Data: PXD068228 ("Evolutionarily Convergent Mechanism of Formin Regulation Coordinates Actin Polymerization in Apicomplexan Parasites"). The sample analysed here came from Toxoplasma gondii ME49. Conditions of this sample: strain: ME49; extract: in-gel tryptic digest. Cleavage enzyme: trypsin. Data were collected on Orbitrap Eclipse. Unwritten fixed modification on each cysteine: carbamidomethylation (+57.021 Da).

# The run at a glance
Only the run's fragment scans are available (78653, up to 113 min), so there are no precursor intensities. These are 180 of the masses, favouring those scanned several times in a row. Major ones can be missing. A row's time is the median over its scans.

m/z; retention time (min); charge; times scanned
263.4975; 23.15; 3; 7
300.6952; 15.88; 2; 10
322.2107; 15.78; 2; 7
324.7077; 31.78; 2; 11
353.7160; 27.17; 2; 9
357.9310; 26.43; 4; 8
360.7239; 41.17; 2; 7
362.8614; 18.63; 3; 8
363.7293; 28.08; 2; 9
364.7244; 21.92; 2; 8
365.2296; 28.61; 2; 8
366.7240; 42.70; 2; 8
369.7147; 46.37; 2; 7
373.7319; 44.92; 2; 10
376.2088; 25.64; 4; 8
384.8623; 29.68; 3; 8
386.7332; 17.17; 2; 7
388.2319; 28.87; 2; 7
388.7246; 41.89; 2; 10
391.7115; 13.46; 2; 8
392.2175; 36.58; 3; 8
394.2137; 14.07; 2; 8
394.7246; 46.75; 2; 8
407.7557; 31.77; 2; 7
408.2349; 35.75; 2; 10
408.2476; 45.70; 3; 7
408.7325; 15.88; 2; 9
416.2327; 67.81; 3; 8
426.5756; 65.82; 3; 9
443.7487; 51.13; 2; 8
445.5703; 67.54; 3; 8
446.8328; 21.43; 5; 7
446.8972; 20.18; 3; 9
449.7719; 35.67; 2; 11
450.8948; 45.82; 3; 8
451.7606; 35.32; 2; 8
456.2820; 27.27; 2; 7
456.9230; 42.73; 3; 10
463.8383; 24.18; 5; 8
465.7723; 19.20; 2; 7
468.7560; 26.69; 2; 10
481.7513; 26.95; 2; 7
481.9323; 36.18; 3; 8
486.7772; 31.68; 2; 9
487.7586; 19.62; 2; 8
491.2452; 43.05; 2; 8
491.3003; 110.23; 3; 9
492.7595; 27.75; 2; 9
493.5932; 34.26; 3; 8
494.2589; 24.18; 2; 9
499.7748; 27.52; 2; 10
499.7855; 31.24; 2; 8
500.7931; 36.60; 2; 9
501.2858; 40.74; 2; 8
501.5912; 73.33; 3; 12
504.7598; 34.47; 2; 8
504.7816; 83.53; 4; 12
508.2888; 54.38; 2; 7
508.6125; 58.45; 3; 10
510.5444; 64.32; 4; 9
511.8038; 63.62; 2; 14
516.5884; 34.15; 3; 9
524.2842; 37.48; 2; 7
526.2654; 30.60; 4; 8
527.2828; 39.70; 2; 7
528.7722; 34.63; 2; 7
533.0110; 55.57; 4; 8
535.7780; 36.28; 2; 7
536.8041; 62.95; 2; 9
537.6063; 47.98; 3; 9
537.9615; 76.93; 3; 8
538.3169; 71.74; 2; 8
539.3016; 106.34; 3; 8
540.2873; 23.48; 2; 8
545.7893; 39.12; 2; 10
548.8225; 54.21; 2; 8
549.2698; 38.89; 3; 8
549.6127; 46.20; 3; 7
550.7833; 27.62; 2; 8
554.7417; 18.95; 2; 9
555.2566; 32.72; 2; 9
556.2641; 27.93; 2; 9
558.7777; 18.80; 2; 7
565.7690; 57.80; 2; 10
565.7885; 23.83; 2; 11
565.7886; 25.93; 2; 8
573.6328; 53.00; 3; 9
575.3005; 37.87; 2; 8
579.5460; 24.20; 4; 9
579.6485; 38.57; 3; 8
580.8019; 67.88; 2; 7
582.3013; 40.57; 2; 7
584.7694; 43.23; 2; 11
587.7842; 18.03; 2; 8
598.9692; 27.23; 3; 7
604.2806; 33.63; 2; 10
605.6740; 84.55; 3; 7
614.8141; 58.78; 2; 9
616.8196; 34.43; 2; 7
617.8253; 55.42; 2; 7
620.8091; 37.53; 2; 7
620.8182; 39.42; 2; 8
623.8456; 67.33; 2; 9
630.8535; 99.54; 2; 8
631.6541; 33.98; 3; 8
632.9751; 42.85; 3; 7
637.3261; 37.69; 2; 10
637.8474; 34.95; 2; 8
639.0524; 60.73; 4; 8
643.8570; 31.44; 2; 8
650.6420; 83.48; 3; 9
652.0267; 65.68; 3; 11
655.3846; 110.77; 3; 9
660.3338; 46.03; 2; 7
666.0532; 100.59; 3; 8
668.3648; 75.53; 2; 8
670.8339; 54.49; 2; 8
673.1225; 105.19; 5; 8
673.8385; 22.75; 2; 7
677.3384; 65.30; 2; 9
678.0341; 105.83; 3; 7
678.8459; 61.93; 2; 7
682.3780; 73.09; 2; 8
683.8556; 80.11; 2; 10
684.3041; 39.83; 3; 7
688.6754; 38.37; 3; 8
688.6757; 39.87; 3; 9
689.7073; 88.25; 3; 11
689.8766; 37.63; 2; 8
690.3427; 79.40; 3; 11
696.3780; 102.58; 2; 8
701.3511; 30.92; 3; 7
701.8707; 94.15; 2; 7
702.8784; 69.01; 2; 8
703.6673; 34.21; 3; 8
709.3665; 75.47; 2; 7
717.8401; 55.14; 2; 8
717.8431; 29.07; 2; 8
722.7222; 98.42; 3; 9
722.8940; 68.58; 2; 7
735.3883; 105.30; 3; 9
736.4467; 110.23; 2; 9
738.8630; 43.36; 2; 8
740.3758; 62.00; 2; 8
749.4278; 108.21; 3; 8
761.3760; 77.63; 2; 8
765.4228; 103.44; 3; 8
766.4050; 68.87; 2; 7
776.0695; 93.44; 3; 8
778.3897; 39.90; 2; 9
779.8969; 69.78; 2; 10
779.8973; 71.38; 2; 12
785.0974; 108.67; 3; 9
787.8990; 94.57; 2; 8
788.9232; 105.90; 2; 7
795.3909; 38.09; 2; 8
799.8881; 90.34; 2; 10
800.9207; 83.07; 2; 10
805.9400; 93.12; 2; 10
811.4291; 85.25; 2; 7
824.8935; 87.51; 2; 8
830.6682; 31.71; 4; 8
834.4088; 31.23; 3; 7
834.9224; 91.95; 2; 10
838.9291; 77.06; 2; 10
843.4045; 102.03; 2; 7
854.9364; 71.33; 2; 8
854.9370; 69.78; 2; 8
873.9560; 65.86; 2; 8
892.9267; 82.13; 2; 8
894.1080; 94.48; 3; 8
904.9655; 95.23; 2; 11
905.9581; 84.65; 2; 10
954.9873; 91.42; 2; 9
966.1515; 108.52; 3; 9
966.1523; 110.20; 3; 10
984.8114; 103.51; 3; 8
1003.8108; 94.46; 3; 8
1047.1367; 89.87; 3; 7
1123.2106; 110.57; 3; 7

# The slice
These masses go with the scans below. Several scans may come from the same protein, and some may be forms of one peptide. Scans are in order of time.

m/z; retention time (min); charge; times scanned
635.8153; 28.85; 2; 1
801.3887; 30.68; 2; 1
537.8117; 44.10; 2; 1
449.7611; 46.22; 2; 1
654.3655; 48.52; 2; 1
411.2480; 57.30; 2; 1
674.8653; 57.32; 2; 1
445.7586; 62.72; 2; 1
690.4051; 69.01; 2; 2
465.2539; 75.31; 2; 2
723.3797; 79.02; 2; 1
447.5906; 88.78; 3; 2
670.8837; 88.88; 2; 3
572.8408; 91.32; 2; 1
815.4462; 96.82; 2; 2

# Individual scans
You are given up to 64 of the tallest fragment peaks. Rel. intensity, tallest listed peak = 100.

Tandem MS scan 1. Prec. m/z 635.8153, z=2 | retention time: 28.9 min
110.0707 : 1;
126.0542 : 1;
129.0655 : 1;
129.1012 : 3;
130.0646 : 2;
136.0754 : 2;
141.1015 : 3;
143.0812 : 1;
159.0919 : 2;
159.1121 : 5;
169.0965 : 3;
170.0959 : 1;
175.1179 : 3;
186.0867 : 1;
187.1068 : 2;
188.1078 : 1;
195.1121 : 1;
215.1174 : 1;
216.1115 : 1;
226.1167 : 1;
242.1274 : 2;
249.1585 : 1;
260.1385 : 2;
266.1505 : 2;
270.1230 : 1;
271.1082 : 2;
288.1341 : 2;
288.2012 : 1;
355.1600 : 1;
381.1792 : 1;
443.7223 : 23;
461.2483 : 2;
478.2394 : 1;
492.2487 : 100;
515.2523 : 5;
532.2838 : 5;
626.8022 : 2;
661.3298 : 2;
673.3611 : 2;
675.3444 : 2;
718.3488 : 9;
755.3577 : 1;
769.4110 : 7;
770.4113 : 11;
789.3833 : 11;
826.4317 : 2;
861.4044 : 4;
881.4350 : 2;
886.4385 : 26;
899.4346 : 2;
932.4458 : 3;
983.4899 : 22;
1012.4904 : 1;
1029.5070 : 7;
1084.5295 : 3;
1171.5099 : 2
Candidate: WTPPAGEAAQSR
Estimated confidence: very high, 99%
Assignments: 175.1179 is y1 +R, 461.2483 is y4 +AQS, 532.2838 is y5 +A, 661.3298 is y6 +E, 718.3488 is y7 +G, 789.3833 is y8 +A, 886.4385 is y9 +P, 443.7223 is y9^2, 983.4899 is y10 +P, 492.2487 is y10^2, 1084.5295 is y11 +T, 288.1341 is b2 +WT, 515.2523 is y5-NH3, 270.1230 is b2-H2O, 260.1385 is a2, 626.8022 is precursor-H2O^2, 129.0655 is int AG, 141.1015 is int PA-CO, 143.0812 is int AA, 169.0965 is int PA, 195.1121 is int PP, 226.1167 is int PAG, 266.1505 is int PPA, 355.1600 is int PAGE, 159.0919 is imm(W)

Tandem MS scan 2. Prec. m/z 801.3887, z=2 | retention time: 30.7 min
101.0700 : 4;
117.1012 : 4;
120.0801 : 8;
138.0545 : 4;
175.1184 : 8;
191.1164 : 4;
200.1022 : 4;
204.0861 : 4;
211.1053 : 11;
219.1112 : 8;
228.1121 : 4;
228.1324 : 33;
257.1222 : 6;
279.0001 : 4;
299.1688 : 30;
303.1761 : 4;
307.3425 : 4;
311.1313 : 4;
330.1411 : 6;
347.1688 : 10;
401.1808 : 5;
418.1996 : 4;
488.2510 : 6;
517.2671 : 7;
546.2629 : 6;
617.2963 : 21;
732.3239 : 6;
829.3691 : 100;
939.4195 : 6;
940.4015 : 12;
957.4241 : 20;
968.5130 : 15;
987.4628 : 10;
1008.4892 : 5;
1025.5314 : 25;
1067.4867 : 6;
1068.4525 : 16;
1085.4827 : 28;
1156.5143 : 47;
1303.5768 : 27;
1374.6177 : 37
Candidate: VQAFAQQPDENAAGR
Estimated confidence: very high, 99%
Assignments: 175.1184 is y1 +R, 303.1761 is y3 +AG, 488.2510 is y5 +NA, 617.2963 is y6 +E, 732.3239 is y7 +D, 829.3691 is y8 +P, 957.4241 is y9 +Q, 1085.4827 is y10 +Q, 1156.5143 is y11 +A, 1303.5768 is y12 +F, 1374.6177 is y13 +A, 228.1324 is b2 +VQ, 299.1688 is b3 +A, 517.2671 is b5 +FA, 939.4195 is y9-H2O, 940.4015 is y9-NH3, 1067.4867 is y10-H2O, 1068.4525 is y10-NH3, 211.1053 is b2-NH3, 191.1164 is int AF-CO, 200.1022 is int QA, 219.1112 is int AF, 257.1222 is int QQ, 347.1688 is int QAF, 418.1996 is int QAFA, 101.0700 is imm(Q), 120.0801 is imm(F)

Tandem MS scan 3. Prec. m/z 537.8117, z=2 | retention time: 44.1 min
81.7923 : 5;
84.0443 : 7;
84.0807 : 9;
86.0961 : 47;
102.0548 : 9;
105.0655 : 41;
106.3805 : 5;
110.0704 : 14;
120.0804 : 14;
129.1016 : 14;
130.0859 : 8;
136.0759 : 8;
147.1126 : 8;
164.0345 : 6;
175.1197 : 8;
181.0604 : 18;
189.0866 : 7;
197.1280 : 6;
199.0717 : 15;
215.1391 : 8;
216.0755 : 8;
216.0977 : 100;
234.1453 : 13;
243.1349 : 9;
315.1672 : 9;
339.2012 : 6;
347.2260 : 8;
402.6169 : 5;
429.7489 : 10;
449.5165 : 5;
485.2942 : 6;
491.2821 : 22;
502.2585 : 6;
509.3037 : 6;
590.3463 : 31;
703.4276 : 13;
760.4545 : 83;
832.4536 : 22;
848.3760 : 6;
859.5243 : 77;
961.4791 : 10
Candidate: SQVGLVGSLSK
Estimated confidence: very high, 99%
Assignments: 147.1126 is y1 +K, 234.1453 is y2 +S, 347.2260 is y3 +L, 491.2821 is y5 +GS, 590.3463 is y6 +V, 703.4276 is y7 +L, 760.4545 is y8 +G, 859.5243 is y9 +V, 216.0977 is b2 +SQ, 315.1672 is b3 +V, 129.1016 is y1-H2O, 130.0859 is y1-NH3, 485.2942 is y10-H2O^2, 199.0717 is b2-NH3, 84.0443 is imm(Q-NH3), 84.0807 is imm(K-NH3), 86.0961 is imm(L/I)

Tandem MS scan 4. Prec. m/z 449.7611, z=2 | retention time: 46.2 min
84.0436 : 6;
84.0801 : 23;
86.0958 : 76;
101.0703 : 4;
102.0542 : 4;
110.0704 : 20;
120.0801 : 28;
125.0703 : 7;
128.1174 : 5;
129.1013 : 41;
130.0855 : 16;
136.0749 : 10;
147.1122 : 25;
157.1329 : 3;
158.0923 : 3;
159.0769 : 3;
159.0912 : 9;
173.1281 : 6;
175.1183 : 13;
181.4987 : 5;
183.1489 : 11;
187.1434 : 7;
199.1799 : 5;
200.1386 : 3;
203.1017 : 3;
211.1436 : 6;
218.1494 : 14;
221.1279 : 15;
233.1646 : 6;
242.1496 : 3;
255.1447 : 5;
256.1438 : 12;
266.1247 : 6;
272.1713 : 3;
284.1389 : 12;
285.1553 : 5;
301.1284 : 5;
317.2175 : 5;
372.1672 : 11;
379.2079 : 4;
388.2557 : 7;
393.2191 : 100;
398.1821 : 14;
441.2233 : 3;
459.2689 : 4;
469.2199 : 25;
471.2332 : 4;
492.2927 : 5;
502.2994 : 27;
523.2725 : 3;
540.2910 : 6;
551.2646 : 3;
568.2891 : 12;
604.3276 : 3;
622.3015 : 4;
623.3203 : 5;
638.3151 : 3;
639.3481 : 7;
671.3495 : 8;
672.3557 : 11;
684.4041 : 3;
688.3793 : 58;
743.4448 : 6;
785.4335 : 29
Candidate: LPWNAVAK
Estimated confidence: very high, 99%
Assignments: 147.1122 is y1 +K, 218.1494 is y2 +A, 317.2175 is y3 +V, 388.2557 is y4 +A, 502.2994 is y5 +N, 688.3793 is y6 +W, 785.4335 is y7 +P, 393.2191 is y7^2, 211.1436 is b2 +LP, 129.1013 is y1-H2O, 130.0855 is y1-NH3, 200.1386 is y2-H2O, 671.3495 is y6-NH3, 379.2079 is b3-H2O, 183.1489 is a2, 242.1496 is int AVA, 256.1438 is int PW-CO, 284.1389 is int PW, 285.1553 is int NAV, 301.1284 is int WN, 372.1672 is int WNA, 398.1821 is int PWN, 469.2199 is int PWNA, 471.2332 is int WNAV, 568.2891 is int PWNAV, 84.0801 is imm(K-NH3), 86.0958 is imm(L/I), 159.0912 is imm(W)

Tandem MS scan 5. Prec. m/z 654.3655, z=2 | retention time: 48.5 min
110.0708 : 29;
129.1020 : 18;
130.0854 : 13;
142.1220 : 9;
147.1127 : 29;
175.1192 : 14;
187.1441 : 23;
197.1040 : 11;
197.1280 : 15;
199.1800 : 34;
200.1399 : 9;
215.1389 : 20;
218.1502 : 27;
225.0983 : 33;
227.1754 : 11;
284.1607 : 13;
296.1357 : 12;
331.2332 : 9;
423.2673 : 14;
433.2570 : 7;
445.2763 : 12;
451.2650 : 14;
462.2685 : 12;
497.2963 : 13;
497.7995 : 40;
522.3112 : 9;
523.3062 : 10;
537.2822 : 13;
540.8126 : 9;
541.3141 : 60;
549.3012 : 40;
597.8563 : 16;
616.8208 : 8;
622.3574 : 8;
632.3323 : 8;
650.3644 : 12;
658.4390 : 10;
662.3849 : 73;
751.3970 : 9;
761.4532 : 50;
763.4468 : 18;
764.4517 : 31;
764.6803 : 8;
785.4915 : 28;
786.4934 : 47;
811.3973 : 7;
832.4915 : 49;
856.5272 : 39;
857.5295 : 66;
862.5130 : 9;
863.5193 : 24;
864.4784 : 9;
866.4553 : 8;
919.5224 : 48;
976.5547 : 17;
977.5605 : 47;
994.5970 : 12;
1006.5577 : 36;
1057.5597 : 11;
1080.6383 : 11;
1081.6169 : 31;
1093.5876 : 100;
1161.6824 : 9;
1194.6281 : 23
Candidate: LTSSSAVLSSSLR
Estimated confidence: very high, 99%
Assignments: 175.1192 is y1 +R, 462.2685 is y4 +SSL, 549.3012 is y5 +S, 662.3849 is y6 +L, 761.4532 is y7 +V, 832.4915 is y8 +A, 919.5224 is y9 +S, 1006.5577 is y10 +S, 1093.5876 is y11 +S, 1194.6281 is y12 +T, 215.1389 is b2 +LT, 451.2650 is y9-H2O^2, 197.1280 is b2-H2O, 284.1607 is b3-H2O, 187.1441 is a2
Likely also present: LISHAGALVNLAK [z=2] - 147.1127 is y1, 218.1502 is y2, 227.1754 is b2, 331.2332 is y3, 445.2763 is y4, 650.3644 is b7, 763.4468 is b8, 785.4915 is y8, 856.5272 is y9, 862.5130 is b9, 976.5547 is b10

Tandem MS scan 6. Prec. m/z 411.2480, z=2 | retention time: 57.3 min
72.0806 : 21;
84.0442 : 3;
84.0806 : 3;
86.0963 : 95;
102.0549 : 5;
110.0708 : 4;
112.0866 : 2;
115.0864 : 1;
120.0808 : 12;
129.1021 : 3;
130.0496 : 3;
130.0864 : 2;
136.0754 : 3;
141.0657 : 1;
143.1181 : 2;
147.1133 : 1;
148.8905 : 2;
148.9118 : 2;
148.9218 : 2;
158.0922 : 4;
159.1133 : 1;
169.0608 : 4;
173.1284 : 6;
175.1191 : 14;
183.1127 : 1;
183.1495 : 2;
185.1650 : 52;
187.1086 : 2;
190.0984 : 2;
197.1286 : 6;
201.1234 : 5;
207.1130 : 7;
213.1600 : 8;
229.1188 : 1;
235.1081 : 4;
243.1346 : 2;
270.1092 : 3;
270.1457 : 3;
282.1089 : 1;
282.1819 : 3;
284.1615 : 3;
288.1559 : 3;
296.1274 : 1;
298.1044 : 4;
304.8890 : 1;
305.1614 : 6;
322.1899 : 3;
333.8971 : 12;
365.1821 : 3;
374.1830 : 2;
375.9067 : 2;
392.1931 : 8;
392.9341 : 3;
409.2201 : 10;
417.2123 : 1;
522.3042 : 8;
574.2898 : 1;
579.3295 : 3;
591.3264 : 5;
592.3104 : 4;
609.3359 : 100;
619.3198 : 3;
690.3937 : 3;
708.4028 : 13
Candidate: LVSLSFR
Estimated confidence: very high, 99%
Assignments: 175.1191 is y1 +R, 322.1899 is y2 +F, 409.2201 is y3 +S, 522.3042 is y4 +L, 609.3359 is y5 +S, 708.4028 is y6 +V, 213.1600 is b2 +LV, 158.0922 is y1-NH3, 305.1614 is y2-NH3, 392.1931 is y3-NH3, 591.3264 is y5-H2O, 592.3104 is y5-NH3, 690.3937 is y6-H2O, 282.1819 is b3-H2O, 185.1650 is a2, 159.1133 is int VS-CO, 173.1284 is int SL-CO, 183.1127 is int SL-H2O, 187.1086 is int VS, 201.1234 is int SL, 207.1130 is int SF-CO, 235.1081 is int SF, 270.1457 is int SLS-H2O, 288.1559 is int SLS, 72.0806 is imm(V), 86.0963 is imm(L/I), 112.0866 is imm(R-NH3), 120.0808 is imm(F)

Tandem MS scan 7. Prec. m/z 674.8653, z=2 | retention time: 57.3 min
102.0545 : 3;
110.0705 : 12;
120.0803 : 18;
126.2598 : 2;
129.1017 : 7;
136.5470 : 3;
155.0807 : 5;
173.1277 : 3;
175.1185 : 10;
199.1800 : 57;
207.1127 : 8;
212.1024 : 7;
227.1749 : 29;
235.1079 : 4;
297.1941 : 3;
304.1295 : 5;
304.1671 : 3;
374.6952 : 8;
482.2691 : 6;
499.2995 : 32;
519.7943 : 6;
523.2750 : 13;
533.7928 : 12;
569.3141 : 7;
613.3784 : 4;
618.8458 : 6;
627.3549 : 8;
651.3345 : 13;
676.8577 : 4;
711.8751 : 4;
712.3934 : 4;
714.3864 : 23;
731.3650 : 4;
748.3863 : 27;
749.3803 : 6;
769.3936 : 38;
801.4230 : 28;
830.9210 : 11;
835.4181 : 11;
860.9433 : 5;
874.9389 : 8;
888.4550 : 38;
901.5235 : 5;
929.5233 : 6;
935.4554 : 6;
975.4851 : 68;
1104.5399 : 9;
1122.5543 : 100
Candidate: LIFSSSSQPNLR
Estimated confidence: very high, 99%
Assignments: 175.1185 is y1 +R, 499.2995 is y4 +PNL, 627.3549 is y5 +Q, 714.3864 is y6 +S, 801.4230 is y7 +S, 888.4550 is y8 +S, 975.4851 is y9 +S, 1122.5543 is y10 +F, 227.1749 is b2 +LI, 482.2691 is y4-NH3, 1104.5399 is y10-H2O, 199.1800 is a2, 207.1127 is int FS-CO, 212.1024 is int PN, 235.1079 is int FS, 120.0803 is imm(F)

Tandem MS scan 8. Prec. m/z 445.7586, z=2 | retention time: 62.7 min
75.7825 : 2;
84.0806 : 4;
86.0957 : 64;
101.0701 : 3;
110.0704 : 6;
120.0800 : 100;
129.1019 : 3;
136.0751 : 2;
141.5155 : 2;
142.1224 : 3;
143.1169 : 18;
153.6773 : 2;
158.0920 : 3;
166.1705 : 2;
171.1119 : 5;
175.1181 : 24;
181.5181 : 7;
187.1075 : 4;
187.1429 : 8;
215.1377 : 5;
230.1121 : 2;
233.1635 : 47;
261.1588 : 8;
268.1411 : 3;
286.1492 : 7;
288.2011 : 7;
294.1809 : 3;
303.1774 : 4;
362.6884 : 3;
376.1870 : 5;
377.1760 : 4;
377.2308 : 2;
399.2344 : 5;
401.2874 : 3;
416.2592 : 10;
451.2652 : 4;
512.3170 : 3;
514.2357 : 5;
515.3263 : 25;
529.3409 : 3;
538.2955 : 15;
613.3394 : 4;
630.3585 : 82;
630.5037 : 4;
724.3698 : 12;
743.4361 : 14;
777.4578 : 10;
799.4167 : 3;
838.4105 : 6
Candidate: FLDVLQR
Estimated confidence: very high, 99%
Assignments: 175.1181 is y1 +R, 303.1774 is y2 +Q, 416.2592 is y3 +L, 515.3263 is y4 +V, 630.3585 is y5 +D, 743.4361 is y6 +L, 261.1588 is b2 +FL, 376.1870 is b3 +D, 158.0920 is y1-NH3, 286.1492 is y2-NH3, 399.2344 is y3-NH3, 233.1635 is a2, 86.0957 is imm(L/I), 101.0701 is imm(Q), 120.0800 is imm(F)
Likely also present: GLLTINPLHSDR [z=3] - 171.1119 is b2, 377.1760 is y3, 514.2357 is y4, 724.3698 is y6, 838.4105 is y7

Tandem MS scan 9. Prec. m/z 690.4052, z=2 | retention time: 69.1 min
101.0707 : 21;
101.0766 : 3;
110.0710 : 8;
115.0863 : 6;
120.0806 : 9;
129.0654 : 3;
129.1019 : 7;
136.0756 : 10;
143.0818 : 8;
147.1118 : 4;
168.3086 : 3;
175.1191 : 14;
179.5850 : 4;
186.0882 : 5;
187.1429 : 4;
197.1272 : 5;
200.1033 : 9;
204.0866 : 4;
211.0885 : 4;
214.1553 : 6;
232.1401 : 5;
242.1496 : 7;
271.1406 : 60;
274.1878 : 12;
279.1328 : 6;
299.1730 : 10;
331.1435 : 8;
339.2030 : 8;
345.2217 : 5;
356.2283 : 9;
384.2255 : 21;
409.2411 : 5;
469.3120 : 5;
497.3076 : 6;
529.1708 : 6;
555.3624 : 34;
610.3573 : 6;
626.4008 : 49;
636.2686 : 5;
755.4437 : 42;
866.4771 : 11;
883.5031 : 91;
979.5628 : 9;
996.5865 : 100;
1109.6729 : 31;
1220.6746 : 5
Candidate: AAQILQEAPLAVR
Estimated confidence: very high, 99%
Assignments: 175.1191 is y1 +R, 274.1878 is y2 +V, 345.2217 is y3 +A, 555.3624 is y5 +PL, 626.4008 is y6 +A, 755.4437 is y7 +E, 883.5031 is y8 +Q, 996.5865 is y9 +L, 1109.6729 is y10 +I, 143.0818 is b2 +AA, 271.1406 is b3 +Q, 384.2255 is b4 +I, 497.3076 is b5 +L, 866.4771 is y8-NH3, 979.5628 is y9-NH3, 610.3573 is y11-H2O^2, 115.0863 is a2, 356.2283 is a4, 469.3120 is a5, 200.1033 is int AQ, 214.1553 is int QI-CO, 242.1496 is int QI, 101.0707 is imm(Q)

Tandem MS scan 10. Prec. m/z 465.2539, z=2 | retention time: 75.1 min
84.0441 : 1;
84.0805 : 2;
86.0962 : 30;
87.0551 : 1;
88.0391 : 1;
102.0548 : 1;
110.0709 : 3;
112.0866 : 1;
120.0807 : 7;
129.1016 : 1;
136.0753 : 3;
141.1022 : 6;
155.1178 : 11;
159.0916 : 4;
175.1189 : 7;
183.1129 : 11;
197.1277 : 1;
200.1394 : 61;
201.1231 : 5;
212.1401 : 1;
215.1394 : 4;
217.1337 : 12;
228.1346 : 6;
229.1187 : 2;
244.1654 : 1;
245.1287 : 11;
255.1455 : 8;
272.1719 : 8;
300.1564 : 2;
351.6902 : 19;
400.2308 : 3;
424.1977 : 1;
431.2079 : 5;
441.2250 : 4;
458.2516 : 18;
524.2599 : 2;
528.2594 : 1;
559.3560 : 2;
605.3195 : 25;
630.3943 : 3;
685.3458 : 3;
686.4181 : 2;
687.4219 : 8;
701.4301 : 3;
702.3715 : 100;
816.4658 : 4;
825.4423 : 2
Candidate: NIPFWPR
Estimated confidence: very high, 99%
Assignments: 175.1189 is y1 +R, 272.1719 is y2 +P, 458.2516 is y3 +W, 605.3195 is y4 +F, 702.3715 is y5 +P, 351.6902 is y5^2, 228.1346 is b2 +NI, 255.1455 is y2-NH3, 441.2250 is y3-NH3, 685.3458 is y5-NH3, 87.0551 is a1, 200.1394 is a2, 217.1337 is int PF-CO, 245.1287 is int PF, 431.2079 is int PFW, 528.2594 is int PFWP, 86.0962 is imm(L/I), 112.0866 is imm(R-NH3), 120.0807 is imm(F), 159.0916 is imm(W)

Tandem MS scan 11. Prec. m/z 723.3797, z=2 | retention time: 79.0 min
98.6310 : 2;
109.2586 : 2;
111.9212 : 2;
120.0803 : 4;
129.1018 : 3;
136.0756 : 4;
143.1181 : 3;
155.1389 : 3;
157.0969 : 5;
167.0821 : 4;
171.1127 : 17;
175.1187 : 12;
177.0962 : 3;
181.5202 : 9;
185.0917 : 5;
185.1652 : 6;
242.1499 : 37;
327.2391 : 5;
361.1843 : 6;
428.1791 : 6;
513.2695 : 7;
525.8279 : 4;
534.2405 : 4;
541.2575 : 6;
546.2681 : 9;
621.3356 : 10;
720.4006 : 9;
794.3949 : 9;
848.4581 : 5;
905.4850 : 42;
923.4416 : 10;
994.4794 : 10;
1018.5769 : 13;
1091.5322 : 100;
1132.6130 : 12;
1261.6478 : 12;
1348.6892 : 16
Candidate: VAALPAEFLQACR
Estimated confidence: very high, 99%
Assignments: 175.1187 is y1 +R, 534.2405 is y4 +QAC, 794.3949 is y6 +FL, 923.4416 is y7 +E, 994.4794 is y8 +A, 1091.5322 is y9 +P, 546.2681 is y9^2, 171.1127 is b2 +VA, 242.1499 is b3 +A, 143.1181 is a2, 120.0803 is imm(F)

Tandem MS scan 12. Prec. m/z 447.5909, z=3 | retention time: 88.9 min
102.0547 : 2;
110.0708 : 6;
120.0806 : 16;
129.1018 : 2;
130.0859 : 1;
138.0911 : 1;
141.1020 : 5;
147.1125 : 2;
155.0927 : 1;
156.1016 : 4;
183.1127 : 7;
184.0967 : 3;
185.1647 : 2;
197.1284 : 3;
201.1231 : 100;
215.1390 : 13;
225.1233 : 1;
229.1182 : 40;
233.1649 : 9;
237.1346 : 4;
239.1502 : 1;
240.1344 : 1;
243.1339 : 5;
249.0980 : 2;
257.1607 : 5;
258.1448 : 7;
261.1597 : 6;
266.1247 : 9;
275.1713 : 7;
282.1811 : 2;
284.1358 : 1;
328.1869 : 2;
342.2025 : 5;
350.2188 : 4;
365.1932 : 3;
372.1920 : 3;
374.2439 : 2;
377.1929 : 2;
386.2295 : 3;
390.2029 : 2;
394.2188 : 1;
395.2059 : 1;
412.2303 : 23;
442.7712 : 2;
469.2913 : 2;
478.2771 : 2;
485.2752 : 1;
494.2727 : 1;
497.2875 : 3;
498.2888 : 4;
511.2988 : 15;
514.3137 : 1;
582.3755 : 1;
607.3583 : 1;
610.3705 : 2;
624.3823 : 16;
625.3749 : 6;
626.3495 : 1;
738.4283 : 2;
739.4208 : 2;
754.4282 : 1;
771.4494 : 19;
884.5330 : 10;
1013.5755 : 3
Candidate: DLVELFLVHQK
Estimated confidence: very high, 99%
Assignments: 147.1125 is y1 +K, 275.1713 is y2 +Q, 138.0911 is y2^2, 412.2303 is y3 +H, 511.2988 is y4 +V, 624.3823 is y5 +L, 771.4494 is y6 +F, 386.2295 is y6^2, 884.5330 is y7 +L, 442.7712 is y7^2, 1013.5755 is y8 +E, 229.1182 is b2 +DL, 328.1869 is b3 +V, 129.1018 is y1-H2O, 130.0859 is y1-NH3, 257.1607 is y2-H2O, 258.1448 is y2-NH3, 394.2188 is y3-H2O, 395.2059 is y3-NH3, 494.2727 is y4-NH3, 607.3583 is y5-NH3, 754.4282 is y6-NH3, 498.2888 is y8-H2O^2, 201.1231 is a2, 215.1390 is int EL-CO, 225.1233 is int EL-H2O, 233.1649 is int LF-CO, 237.1346 is int VH, 243.1339 is int EL, 261.1597 is int LF, 266.1247 is int HQ, 342.2025 is int LVE, 350.2188 is int LVH, 365.1932 is int VHQ, 372.1920 is int ELF-H2O, 374.2439 is int LFL, 390.2029 is int ELF, 478.2771 is int LVHQ, 497.2875 is int FLVH, 102.0547 is imm(E), 110.0708 is imm(H), 120.0806 is imm(F)

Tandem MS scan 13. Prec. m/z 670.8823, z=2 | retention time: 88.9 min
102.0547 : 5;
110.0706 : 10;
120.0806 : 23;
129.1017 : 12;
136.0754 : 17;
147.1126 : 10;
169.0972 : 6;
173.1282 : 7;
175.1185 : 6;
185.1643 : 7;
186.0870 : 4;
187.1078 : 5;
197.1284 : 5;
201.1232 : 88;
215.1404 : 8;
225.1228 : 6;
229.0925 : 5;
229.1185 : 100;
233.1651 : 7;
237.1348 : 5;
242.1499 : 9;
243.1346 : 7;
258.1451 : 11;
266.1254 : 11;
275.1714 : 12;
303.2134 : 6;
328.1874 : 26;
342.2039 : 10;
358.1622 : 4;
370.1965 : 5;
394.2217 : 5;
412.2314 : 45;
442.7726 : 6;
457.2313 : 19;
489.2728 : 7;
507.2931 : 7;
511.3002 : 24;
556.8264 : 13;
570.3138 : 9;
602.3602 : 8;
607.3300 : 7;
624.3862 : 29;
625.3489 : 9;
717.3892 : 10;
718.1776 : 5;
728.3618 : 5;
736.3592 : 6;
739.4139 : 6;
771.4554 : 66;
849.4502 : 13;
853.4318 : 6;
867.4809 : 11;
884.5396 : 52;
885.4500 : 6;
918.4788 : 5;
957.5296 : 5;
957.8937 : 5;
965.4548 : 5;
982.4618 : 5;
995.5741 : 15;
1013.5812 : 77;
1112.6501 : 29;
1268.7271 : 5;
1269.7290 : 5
The same neutral mass as scan 12, in a different charge state and at about the same time. The peaks in common include scan 12's y2, y3, y4, y5, y6, y7, y7^2 and y8.
Candidate: DLVELFLVHQK
Estimated confidence: very high, 99%
Assignments: 147.1126 is y1 +K, 275.1714 is y2 +Q, 412.2314 is y3 +H, 511.3002 is y4 +V, 624.3862 is y5 +L, 771.4554 is y6 +F, 884.5396 is y7 +L, 442.7726 is y7^2, 1013.5812 is y8 +E, 507.2931 is y8^2, 1112.6501 is y9 +V, 556.8264 is y9^2, 229.1185 is b2 +DL, 328.1874 is b3 +V, 457.2313 is b4 +E, 570.3138 is b5 +L, 717.3892 is b6 +F, 129.1017 is y1-H2O, 258.1451 is y2-NH3, 394.2217 is y3-H2O, 995.5741 is y8-H2O, 201.1232 is a2, 215.1404 is int EL-CO, 225.1228 is int EL-H2O, 237.1348 is int VH, 243.1346 is int EL, 266.1254 is int HQ, 342.2039 is int LVE, 489.2728 is int VELF, 102.0547 is imm(E), 110.0706 is imm(H), 120.0806 is imm(F)

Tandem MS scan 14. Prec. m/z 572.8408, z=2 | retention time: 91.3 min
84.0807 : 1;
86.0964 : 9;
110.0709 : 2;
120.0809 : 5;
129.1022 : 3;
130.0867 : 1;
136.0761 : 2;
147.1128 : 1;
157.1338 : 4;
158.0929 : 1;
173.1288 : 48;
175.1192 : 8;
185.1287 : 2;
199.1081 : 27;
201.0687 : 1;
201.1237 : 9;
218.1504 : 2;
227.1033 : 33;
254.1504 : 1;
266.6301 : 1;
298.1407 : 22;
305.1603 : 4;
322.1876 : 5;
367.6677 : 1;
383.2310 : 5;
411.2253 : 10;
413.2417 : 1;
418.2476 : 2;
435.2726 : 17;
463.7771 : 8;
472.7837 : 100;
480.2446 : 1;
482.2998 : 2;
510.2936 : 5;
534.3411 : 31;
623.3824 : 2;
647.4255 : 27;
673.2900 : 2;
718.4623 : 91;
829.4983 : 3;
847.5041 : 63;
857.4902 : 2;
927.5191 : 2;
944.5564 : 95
Candidate: SLPEALVLFR
Estimated confidence: very high, 99%
Assignments: 175.1192 is y1 +R, 322.1876 is y2 +F, 435.2726 is y3 +L, 534.3411 is y4 +V, 647.4255 is y5 +L, 718.4623 is y6 +A, 847.5041 is y7 +E, 944.5564 is y8 +P, 472.7837 is y8^2, 201.1237 is b2 +SL, 158.0929 is y1-NH3, 305.1603 is y2-NH3, 418.2476 is y3-NH3, 829.4983 is y7-H2O, 463.7771 is y8-H2O^2, 480.2446 is b5-H2O, 173.1288 is a2, 157.1338 is int AL-CO, 185.1287 is int AL, 199.1081 is int PE-CO, 227.1033 is int PE, 298.1407 is int PEA, 411.2253 is int LPEA, 413.2417 is int EALV, 510.2936 is int PEALV, 86.0964 is imm(L/I), 120.0809 is imm(F)

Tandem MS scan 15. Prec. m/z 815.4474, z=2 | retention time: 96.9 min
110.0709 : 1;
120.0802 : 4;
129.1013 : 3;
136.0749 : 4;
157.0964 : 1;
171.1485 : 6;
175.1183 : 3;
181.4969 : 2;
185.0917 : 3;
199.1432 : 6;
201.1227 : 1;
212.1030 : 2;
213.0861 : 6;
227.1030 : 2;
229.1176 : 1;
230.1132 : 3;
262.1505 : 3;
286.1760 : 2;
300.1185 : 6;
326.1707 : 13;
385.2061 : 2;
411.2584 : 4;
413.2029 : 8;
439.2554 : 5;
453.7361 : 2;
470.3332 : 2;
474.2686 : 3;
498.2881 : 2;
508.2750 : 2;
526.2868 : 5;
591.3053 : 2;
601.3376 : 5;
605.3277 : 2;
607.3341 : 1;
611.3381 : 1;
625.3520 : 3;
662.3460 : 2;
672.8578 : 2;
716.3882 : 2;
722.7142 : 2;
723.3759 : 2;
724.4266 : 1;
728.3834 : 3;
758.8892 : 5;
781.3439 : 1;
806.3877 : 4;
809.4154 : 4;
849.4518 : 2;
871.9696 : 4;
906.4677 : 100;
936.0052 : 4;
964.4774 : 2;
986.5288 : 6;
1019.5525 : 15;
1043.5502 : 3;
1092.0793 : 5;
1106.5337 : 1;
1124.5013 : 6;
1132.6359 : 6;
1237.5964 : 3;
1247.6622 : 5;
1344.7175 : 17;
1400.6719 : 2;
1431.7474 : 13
Candidate: VVSPDLLPFASLESR
Estimated confidence: very high, 99%
Assignments: 175.1183 is y1 +R, 262.1505 is y2 +S, 591.3053 is y5 +SLE, 662.3460 is y6 +A, 809.4154 is y7 +F, 906.4677 is y8 +P, 453.7361 is y8^2, 1019.5525 is y9 +L, 1132.6359 is y10 +L, 1247.6622 is y11 +D, 1344.7175 is y12 +P, 672.8578 is y12^2, 1431.7474 is y13 +S, 199.1432 is b2 +VV, 286.1760 is b3 +S, 611.3381 is b6 +PDL, 724.4266 is b7 +L, 171.1485 is a2, 157.0964 is int SP-CO, 185.0917 is int SP, 201.1227 is int SL, 213.0861 is int PD, 229.1176 is int DL, 300.1185 is int SPD, 326.1707 is int PDL, 413.2029 is int SPDL, 439.2554 is int PDLL, 120.0802 is imm(F)

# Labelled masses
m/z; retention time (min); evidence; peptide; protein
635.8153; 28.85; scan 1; WTPPAGEAAQSR; Transmembrane protein (S8F5U2)
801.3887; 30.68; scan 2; VQAFAQQPDENAAGR; Transmembrane protein (S8F5U2)
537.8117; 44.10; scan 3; SQVGLVGSLSK; Transmembrane protein (S8F5U2)
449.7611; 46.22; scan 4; LPWNAVAK; Transmembrane protein (S8F5U2)
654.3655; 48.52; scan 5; LTSSSAVLSSSLR; Transmembrane protein (S8F5U2)
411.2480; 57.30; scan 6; LVSLSFR; Transmembrane protein (S8F5U2)
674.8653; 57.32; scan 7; LIFSSSSQPNLR; Transmembrane protein (S8F5U2)
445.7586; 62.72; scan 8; FLDVLQR; Transmembrane protein (S8F5U2)
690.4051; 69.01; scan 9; AAQILQEAPLAVR; Transmembrane protein (S8F5U2)
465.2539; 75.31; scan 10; NIPFWPR; Cytochrome C oxidase subunit IIa, putative (S8EUP1)
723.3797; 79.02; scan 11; VAALPAEFLQACR; Transmembrane protein (S8F5U2)
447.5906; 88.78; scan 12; DLVELFLVHQK; Cytochrome C oxidase subunit IIa, putative (S8EUP1)
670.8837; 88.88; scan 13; DLVELFLVHQK; Cytochrome C oxidase subunit IIa, putative (S8EUP1)
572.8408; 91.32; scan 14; SLPEALVLFR; Transmembrane protein (S8F5U2)
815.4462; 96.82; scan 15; VVSPDLLPFASLESR; Transmembrane protein (S8F5U2)

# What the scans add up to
- Scans 1, 2, 3, 4, 5, 6, 7, 8, 9, 11, 14 and 15: 12 peptides of Transmembrane protein (TGME49_213310, S8F5U2). These scans cover residues 500-510, 725-737, 804-815, 872-884, 889-903, 1028-1050, 1414-1420, 1446-1453, 1460-1474, 1500-1511 and 1582-1588 of its 1603 residues.
- Scans 10, 12 and 13: 2 peptides of Cytochrome C oxidase subunit IIa, putative (TGME49_226590, S8EUP1). These scans cover residues 210-227 of its 299 residues.